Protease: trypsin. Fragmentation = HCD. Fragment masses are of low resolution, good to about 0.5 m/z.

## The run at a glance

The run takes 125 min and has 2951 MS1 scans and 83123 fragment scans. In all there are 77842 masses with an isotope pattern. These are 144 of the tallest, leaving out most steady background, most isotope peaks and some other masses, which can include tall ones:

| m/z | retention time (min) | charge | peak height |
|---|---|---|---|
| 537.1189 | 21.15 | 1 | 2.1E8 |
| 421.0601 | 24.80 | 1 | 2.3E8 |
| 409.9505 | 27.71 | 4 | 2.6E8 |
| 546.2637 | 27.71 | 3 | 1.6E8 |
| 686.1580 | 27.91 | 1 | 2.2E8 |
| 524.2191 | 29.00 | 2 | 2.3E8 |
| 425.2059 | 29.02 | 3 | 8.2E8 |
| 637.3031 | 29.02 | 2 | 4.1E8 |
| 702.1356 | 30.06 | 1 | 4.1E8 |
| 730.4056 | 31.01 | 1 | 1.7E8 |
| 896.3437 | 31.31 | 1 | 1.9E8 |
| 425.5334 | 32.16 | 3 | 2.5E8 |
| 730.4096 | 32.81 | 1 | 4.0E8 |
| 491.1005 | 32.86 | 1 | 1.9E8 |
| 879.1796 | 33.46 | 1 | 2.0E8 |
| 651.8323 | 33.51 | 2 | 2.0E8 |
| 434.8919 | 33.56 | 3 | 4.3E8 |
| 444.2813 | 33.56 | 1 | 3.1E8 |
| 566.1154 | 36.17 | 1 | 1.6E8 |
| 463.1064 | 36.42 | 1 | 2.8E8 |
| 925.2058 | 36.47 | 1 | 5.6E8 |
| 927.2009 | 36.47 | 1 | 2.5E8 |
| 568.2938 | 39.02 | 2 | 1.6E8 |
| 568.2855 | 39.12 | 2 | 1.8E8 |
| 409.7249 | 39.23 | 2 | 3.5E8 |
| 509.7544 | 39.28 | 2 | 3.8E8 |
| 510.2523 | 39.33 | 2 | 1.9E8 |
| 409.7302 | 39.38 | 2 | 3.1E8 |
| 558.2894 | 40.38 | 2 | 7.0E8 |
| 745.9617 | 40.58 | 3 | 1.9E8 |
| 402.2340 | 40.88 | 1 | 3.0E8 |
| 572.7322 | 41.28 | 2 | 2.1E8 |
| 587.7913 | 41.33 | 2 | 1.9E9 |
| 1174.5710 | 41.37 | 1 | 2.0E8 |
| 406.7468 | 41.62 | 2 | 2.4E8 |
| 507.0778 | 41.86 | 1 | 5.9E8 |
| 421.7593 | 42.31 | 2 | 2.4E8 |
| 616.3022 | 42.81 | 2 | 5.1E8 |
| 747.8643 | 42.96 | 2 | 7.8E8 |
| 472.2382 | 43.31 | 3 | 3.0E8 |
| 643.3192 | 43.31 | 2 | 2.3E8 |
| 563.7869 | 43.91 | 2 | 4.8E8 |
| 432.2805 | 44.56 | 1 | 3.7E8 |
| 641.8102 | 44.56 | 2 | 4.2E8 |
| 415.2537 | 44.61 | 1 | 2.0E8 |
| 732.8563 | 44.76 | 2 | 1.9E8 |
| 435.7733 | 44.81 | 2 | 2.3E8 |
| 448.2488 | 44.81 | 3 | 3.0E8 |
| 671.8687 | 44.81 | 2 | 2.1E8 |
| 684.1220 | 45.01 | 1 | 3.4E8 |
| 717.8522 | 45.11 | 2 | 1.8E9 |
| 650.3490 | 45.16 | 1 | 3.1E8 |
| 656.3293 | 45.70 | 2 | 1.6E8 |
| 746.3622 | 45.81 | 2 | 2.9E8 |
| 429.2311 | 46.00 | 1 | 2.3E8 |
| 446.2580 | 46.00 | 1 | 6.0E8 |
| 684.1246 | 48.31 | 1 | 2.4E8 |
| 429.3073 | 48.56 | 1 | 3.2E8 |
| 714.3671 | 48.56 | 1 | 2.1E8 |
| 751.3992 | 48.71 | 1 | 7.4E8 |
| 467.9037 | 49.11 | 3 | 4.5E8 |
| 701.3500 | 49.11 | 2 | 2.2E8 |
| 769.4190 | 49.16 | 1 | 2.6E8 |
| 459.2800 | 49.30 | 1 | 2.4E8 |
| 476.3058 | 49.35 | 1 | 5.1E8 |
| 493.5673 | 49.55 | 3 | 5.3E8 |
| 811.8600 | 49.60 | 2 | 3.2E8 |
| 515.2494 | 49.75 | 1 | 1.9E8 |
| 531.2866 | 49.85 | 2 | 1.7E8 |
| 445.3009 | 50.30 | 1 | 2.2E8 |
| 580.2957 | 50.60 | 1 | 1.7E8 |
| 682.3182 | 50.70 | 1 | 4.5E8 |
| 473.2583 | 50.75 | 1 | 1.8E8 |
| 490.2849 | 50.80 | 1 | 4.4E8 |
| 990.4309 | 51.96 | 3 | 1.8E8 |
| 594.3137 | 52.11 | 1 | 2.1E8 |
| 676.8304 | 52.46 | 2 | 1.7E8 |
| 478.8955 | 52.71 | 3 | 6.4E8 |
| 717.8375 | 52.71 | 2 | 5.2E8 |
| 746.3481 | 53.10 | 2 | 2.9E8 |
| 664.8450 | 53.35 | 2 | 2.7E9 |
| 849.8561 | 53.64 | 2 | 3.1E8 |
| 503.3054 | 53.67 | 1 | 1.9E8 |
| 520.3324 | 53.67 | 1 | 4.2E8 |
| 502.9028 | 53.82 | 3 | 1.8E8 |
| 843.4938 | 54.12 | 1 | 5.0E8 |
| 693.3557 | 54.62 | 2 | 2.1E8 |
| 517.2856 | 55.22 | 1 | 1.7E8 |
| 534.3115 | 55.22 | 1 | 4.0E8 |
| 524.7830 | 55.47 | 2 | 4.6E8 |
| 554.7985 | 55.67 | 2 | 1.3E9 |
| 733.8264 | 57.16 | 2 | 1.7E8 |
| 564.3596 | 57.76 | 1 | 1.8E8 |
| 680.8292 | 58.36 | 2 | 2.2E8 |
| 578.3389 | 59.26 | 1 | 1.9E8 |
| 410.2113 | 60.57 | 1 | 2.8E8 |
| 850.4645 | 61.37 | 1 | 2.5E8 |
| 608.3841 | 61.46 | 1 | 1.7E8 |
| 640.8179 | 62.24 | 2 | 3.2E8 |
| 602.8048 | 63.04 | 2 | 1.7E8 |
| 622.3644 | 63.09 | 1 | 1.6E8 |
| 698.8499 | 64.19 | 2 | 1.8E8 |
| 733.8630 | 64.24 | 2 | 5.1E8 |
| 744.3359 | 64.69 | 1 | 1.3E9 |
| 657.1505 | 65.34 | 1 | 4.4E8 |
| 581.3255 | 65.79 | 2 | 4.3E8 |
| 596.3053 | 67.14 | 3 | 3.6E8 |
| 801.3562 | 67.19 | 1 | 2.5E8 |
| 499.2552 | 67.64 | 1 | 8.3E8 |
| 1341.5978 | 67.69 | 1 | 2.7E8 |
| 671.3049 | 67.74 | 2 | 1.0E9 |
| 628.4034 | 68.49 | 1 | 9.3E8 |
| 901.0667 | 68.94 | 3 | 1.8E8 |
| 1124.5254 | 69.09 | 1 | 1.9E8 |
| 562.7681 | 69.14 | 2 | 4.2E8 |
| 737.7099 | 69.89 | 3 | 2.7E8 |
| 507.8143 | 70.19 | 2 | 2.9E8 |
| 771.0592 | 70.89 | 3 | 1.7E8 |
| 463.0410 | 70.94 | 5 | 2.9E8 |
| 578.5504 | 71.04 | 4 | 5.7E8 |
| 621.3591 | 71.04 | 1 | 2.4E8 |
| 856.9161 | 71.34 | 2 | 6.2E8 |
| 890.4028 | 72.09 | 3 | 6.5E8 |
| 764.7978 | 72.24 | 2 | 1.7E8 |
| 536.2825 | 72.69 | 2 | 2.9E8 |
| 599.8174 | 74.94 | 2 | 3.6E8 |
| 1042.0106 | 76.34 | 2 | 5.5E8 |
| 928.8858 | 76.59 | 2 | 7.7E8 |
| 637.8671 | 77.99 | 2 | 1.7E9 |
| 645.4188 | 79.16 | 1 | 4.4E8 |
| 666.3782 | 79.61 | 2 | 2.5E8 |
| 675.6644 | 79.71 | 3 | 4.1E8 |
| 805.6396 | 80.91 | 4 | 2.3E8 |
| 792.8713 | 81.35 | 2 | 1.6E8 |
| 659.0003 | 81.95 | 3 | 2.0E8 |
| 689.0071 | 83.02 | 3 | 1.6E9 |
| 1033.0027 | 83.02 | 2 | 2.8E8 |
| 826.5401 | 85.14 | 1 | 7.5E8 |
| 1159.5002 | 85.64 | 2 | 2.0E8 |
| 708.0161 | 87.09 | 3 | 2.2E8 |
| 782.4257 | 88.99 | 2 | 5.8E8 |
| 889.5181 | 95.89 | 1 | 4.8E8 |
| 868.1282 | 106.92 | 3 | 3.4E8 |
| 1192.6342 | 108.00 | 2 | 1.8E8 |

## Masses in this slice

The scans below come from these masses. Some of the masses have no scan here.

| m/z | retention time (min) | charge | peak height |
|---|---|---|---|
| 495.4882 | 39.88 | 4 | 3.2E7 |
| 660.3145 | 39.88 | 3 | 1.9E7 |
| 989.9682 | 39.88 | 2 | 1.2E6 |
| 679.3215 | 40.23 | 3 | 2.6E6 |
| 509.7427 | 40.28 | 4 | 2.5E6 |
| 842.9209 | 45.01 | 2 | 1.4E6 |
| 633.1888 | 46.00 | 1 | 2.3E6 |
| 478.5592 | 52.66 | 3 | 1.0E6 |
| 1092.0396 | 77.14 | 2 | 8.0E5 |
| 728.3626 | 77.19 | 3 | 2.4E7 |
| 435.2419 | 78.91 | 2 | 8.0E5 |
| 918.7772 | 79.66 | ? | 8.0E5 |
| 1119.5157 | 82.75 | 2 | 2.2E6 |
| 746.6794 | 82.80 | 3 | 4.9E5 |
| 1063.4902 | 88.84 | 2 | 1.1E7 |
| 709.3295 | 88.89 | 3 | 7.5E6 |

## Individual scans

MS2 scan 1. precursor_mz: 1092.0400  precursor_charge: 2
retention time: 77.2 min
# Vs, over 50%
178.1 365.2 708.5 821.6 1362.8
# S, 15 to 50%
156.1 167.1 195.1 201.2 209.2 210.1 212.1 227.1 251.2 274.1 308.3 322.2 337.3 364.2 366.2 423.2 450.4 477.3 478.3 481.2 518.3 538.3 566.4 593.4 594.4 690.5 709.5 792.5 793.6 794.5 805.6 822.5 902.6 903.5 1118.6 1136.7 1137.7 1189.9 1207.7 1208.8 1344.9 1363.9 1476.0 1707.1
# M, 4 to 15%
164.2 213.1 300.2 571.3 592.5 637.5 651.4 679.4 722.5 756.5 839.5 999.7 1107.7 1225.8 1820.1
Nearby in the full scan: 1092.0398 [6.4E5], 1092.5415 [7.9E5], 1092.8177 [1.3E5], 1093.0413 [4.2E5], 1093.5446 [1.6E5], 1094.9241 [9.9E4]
Best candidate: AVGHLDDLPGTLSDLSDLHAH, firm
Assigned peaks:
156.1 y1 +H
227.1 y2 +A
364.2 y3 +H
477.3 y4 +L
592.5 y5 +D
679.4 y6 +S
792.5 y7 +L
1107.7 y10 +LSD
1362.8 y13 +PGT
1476.0 y14 +L
365.2 b4
593.4 b6 +LD
708.5 b7 +D
821.6 b8 +L
1189.9 b12
1707.1 b17
1820.1 b18 +L
209.2 y2-H2O
690.5 b7-H2O
337.3 a4
450.4 a5
366.2 b4 isotope
709.5 b7 isotope
822.5 b8 isotope
1363.9 y13 isotope

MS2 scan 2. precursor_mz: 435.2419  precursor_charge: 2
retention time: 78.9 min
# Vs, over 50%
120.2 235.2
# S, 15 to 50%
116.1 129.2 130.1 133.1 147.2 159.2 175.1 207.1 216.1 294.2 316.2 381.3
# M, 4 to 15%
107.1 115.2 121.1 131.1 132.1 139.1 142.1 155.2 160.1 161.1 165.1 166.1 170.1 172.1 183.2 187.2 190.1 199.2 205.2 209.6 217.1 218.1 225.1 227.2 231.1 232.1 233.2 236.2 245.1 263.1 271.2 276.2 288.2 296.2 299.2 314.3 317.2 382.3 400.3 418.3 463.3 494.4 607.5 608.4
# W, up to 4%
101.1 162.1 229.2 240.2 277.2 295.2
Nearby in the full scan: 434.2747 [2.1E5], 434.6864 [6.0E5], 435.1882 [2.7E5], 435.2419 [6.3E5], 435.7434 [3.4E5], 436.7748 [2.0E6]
Best candidate: DFLLSFK, firm
Assigned peaks:
147.2 y1 +K
294.2 y2 +F
381.3 y3 +S
494.4 y4 +L
607.5 y5 +L
263.1 b2 +DF
129.2 y1-H2O
130.1 y1-NH3
276.2 y2-H2O
245.1 b2-H2O
235.2 a2
120.2 Imm-F
382.3 y3 isotope
608.4 y5 isotope

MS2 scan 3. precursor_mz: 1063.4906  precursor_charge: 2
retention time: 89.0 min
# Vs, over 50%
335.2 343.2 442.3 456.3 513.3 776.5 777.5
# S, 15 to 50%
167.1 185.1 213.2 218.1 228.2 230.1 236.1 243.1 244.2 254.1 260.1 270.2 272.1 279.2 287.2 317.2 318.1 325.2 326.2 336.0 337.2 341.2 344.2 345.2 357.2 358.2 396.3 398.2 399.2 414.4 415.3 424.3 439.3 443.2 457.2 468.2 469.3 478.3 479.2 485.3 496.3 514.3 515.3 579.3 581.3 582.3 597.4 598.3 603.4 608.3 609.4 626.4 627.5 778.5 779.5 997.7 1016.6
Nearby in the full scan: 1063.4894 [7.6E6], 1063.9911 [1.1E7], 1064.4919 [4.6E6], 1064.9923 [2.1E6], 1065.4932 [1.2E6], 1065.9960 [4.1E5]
Best candidate: GPDQDIEFIYTAPSSAVC[Carbamidomethyl]GV, good
Assigned peaks:
335.2 y3 +C[Carbamidomethyl]GV
776.5 y8
270.2 b3 +GPD
398.2 b4 +Q
513.3 b5 +D
626.4 b6 +I
317.2 y3-H2O
496.3 b5-NH3
608.3 b6-H2O
609.4 b6-NH3
997.7 b9-H2O
485.3 a5
598.3 a6

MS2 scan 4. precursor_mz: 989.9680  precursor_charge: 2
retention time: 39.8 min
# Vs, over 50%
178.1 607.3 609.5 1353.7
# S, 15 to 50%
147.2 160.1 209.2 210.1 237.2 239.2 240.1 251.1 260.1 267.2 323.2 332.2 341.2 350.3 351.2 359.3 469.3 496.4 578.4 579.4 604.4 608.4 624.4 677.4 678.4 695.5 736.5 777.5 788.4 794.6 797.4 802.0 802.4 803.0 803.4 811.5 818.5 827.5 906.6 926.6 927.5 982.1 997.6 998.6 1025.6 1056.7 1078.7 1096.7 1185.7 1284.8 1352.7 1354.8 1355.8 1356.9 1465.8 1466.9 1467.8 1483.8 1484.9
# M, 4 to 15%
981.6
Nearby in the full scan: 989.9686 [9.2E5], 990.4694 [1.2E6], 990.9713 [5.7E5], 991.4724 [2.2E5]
Best candidate: QQTEHAVEGDC[Carbamidomethyl]DIHVLK, firm
Assigned peaks:
147.2 y1 +K
260.1 y2 +L
359.3 y3 +V
496.4 y4 +H
609.5 y5 +I
1056.7 y9
1185.7 y10 +E
1284.8 y11 +V
811.5 y14^2+ +EHA
624.4 b5
695.5 b6 +A
794.6 b7 +V
1483.8 b13
239.2 b2-H2O
341.2 b3-NH3
469.3 b4-H2O
607.3 b5-NH3
677.4 b6-H2O
777.5 b7-NH3
678.4 y12^2+ or b6-NH3
608.4 b5-NH3 isotope
1484.9 b13 isotope

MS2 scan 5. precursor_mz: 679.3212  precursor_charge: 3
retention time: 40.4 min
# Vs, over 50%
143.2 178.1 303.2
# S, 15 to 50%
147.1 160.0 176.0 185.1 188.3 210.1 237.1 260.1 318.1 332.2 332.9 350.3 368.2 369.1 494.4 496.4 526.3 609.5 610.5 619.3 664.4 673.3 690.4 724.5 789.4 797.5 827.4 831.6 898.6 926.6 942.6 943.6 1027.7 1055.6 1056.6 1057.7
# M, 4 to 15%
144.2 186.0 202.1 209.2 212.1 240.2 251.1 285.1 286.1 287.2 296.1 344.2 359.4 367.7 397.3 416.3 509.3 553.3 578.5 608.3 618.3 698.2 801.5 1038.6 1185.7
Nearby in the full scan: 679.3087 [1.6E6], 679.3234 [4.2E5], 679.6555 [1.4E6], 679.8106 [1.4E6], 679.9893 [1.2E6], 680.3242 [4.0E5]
Against scan 4, this peptide measures about 57.02 Da heavier. Shared peaks include scan 4's y1, y2, y3, y4, y5, y9 and y10.
Best candidate: [Carbamidomethyl]-QQTEHAVEGDC[Carbamidomethyl]DIHVLK, good
Assigned peaks:
147.1 y1 +K
260.1 y2 +L
359.4 y3 +V
496.4 y4 +H
609.5 y5 +I
724.5 y6 +D
1056.6 y9 +GDC[Carbamidomethyl]
1185.7 y10 +E
296.1 b2-H2O
397.3 b3-H2O
526.3 b4-H2O
664.4 b5-NH3
286.1 a2
1057.7 y9 isotope

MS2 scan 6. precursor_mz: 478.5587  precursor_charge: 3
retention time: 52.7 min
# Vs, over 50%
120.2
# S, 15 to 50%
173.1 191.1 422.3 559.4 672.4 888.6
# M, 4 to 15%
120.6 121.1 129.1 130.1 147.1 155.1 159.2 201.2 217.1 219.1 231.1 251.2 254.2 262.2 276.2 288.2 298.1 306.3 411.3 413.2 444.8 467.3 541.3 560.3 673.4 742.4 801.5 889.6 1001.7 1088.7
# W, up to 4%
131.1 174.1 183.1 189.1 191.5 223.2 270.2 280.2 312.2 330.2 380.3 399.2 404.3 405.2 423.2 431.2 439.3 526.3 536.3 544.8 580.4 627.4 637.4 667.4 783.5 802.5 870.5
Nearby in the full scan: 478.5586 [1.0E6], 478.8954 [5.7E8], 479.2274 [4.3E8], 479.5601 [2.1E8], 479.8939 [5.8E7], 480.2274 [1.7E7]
Best candidate: VN[Deamidated]EQDSSEIHFK, speculative; VNEQDSSEIHFK isolated at M+1, speculative
Deamidation and a 13C precursor both add about 1 Da.
Assigned peaks for the leading candidate:
147.1 y1 +K
431.2 y3 +HF
129.1 y1-H2O
276.2 y2-H2O
413.2 y3-H2O
526.3 y4-H2O
120.2 Imm-F

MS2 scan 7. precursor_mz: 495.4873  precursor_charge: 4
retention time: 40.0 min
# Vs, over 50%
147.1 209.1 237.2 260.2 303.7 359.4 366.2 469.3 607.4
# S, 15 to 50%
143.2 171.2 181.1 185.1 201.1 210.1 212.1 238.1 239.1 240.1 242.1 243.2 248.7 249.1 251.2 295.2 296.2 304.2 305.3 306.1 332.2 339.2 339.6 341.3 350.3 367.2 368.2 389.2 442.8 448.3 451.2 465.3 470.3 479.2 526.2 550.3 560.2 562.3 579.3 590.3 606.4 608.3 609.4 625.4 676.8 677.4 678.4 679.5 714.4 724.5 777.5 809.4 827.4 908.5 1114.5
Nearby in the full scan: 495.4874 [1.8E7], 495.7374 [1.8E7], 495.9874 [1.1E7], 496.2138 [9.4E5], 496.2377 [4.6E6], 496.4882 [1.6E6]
The same neutral mass as scan 4, at another charge and at about the same time. Recurring here: scan 4's y1, y2, y3 and y5.
Best candidate: QQTEHAVEGDC[Carbamidomethyl]DIHVLK, firm
Assigned peaks:
147.1 y1 +K
260.2 y2 +L
359.4 y3 +V
248.7 y4^2+ +H
609.4 y5 +I
724.5 y6 +D
442.8 y7^2+ +C[Carbamidomethyl]
678.4 y12^2+
242.1 y2-H2O
479.2 y4-NH3
676.8 b12-H2O^2+
341.3 y3-H2O or b3-NH3

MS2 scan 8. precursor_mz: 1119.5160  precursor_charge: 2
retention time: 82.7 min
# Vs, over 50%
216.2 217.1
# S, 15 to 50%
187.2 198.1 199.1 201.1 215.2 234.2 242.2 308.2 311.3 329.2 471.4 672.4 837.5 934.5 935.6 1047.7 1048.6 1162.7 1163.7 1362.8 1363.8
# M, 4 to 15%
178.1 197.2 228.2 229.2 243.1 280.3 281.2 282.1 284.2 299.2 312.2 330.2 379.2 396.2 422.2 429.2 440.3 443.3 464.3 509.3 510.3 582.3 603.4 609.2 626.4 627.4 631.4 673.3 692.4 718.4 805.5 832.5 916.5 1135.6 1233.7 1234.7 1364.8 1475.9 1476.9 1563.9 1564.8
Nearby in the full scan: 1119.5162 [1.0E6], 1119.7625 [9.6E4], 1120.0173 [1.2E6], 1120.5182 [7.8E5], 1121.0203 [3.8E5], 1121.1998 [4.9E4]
Best candidate: NSPPLYC[Carbamidomethyl]SSEIDAEINTLQS, good
Assigned peaks:
234.2 y2 +QS
299.2 b3 +NSP
396.2 b4 +P
509.3 b5 +L
672.4 b6 +Y
832.5 b7 +C[Carbamidomethyl]
1135.6 b10 +SSE
1563.9 b14
329.2 y3-H2O
281.2 b3-H2O
379.2 b4-NH3
216.2 y2-H2O or y4-NH3^2+
673.3 b6 isotope
1564.8 b14 isotope

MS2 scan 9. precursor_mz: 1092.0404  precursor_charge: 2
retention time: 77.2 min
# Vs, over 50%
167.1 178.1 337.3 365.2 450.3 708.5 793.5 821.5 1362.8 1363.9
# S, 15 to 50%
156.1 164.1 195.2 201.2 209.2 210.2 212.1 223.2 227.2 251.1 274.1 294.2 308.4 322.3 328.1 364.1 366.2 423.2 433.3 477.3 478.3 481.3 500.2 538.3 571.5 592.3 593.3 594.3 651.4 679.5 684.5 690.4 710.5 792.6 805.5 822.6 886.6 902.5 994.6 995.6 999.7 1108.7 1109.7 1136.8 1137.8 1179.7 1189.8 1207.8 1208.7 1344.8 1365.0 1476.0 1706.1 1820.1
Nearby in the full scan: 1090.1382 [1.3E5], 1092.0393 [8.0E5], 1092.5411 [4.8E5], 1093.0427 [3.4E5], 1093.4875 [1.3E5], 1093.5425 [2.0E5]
The same precursor as scan 1 and at about the same time. The peaks in common include that scan's y1, y2, y3, y4, y5, y6, y7 and y13.
Best candidate: AVGHLDDLPGTLSDLSDLHAH, firm
Assigned peaks:
156.1 y1 +H
227.2 y2 +A
364.1 y3 +H
477.3 y4 +L
592.3 y5 +D
679.5 y6 +S
792.6 y7 +L
994.6 y9 +SD
1208.7 y11 +TL
1362.8 y13 +PG
365.2 b4
478.3 b5 +L
593.3 b6 +D
708.5 b7 +D
821.5 b8 +L
1189.8 b12
1820.1 b18
209.2 y2-H2O
690.4 b7-H2O
337.3 a4
366.2 b4 isotope
594.3 b6 isotope
822.6 b8 isotope
1363.9 y13 isotope

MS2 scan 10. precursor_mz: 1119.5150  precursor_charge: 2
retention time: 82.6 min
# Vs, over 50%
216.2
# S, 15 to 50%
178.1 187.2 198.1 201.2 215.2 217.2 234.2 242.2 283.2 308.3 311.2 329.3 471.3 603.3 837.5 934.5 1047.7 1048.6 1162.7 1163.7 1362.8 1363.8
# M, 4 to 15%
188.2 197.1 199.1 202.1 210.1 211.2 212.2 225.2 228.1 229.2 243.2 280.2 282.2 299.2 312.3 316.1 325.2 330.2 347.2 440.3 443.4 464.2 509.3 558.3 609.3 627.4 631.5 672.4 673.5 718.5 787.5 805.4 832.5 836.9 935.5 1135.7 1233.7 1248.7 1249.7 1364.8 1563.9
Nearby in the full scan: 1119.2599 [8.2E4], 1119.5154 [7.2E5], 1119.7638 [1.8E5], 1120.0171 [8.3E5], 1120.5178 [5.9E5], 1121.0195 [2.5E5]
Same precursor as scan 8 and at about the same time. The peaks in common include that scan's b3, b5, b6, b7 and y2.
Best candidate: NSPPLYC[Carbamidomethyl]SSEIDAEINTLQS, firm
Assigned peaks:
234.2 y2 +QS
347.2 y3 +L
299.2 b3 +NSP
509.3 b5 +PL
672.4 b6 +Y
832.5 b7 +C[Carbamidomethyl]
1248.7 b11
787.5 y7-NH3
282.2 b3-NH3
216.2 y2-H2O or y4-NH3^2+

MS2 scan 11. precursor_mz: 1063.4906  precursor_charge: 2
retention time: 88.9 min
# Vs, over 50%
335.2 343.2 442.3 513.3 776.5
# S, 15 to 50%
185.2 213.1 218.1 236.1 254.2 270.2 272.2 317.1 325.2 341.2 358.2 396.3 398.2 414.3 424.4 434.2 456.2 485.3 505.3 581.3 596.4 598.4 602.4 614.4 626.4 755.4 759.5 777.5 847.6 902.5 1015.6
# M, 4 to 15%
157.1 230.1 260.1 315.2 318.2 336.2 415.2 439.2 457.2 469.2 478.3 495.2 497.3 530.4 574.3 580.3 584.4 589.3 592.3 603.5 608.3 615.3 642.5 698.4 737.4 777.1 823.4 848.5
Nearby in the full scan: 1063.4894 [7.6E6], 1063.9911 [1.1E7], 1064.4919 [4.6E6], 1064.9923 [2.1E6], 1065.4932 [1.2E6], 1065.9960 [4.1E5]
Same precursor as scan 3 and at about the same time. Shared peaks include that scan's b3, b4, b5, b6, y3 and y8.
Best candidate: GPDQDIEFIYTAPSSAVC[Carbamidomethyl]GV, firm
Assigned peaks:
335.2 y3 +C[Carbamidomethyl]GV
434.2 y4 +V
505.3 y5 +A
592.3 y6 +S
776.5 y8 +PS
847.6 y9 +A
270.2 b3 +GPD
398.2 b4 +Q
513.3 b5 +D
626.4 b6 +I
755.4 b7 +E
902.5 b8 +F
1015.6 b9 +I
317.1 y3-H2O
574.3 y6-H2O
495.2 b5-H2O
608.3 b6-H2O
737.4 b7-H2O
485.3 a5
598.4 a6
848.5 y9 isotope

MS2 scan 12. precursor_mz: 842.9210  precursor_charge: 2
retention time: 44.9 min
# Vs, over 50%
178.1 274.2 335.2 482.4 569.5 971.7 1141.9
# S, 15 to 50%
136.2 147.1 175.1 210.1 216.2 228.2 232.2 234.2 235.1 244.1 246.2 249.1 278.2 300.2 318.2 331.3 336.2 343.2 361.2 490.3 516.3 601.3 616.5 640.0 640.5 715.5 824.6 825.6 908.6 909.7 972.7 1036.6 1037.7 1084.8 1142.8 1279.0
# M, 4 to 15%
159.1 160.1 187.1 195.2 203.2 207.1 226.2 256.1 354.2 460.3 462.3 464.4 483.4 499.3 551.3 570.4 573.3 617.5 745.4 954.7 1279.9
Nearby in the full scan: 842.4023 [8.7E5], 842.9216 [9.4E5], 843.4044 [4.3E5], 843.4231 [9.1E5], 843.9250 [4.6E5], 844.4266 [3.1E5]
Best candidate: YNEHGIQQVGVEVGR, firm
Assigned peaks:
175.1 y1 +R
232.2 y2 +G
331.3 y3 +V
460.3 y4 +E
616.5 y6 +GV
715.5 y7 +V
971.7 y9 +QQ
1084.8 y10 +I
1141.9 y11 +G
640.0 y12^2+ +H
278.2 b2 +YN
601.3 b5 +EHG
824.6 b7-H2O
516.3 a4
573.3 a5
617.5 y6 isotope
972.7 y9 isotope
1142.8 y11 isotope

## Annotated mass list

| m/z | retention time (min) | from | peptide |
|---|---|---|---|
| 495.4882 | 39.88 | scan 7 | QQTEHAVEGDC[Carbamidomethyl]DIHVLK |
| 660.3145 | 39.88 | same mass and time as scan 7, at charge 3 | QQTEHAVEGDC[Carbamidomethyl]DIHVLK |
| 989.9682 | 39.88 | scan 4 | QQTEHAVEGDC[Carbamidomethyl]DIHVLK |
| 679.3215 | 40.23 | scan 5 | [Carbamidomethyl]-QQTEHAVEGDC[Carbamidomethyl]DIHVLK |
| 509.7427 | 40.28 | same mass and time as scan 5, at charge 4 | [Carbamidomethyl]-QQTEHAVEGDC[Carbamidomethyl]DIHVLK |
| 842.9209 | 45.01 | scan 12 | YNEHGIQQVGVEVGR |
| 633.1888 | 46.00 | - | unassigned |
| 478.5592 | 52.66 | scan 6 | VN[Deamidated]EQDSSEIHFK (only a guess) |
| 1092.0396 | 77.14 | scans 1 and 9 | AVGHLDDLPGTLSDLSDLHAH |
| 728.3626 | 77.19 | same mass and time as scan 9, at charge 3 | AVGHLDDLPGTLSDLSDLHAH |
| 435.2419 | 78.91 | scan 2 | DFLLSFK |
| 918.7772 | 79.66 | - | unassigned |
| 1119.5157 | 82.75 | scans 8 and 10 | NSPPLYC[Carbamidomethyl]SSEIDAEINTLQS |
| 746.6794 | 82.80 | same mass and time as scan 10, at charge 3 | NSPPLYC[Carbamidomethyl]SSEIDAEINTLQS |
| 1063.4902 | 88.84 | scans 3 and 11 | GPDQDIEFIYTAPSSAVC[Carbamidomethyl]GV |
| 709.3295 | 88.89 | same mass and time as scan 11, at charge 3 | GPDQDIEFIYTAPSSAVC[Carbamidomethyl]GV |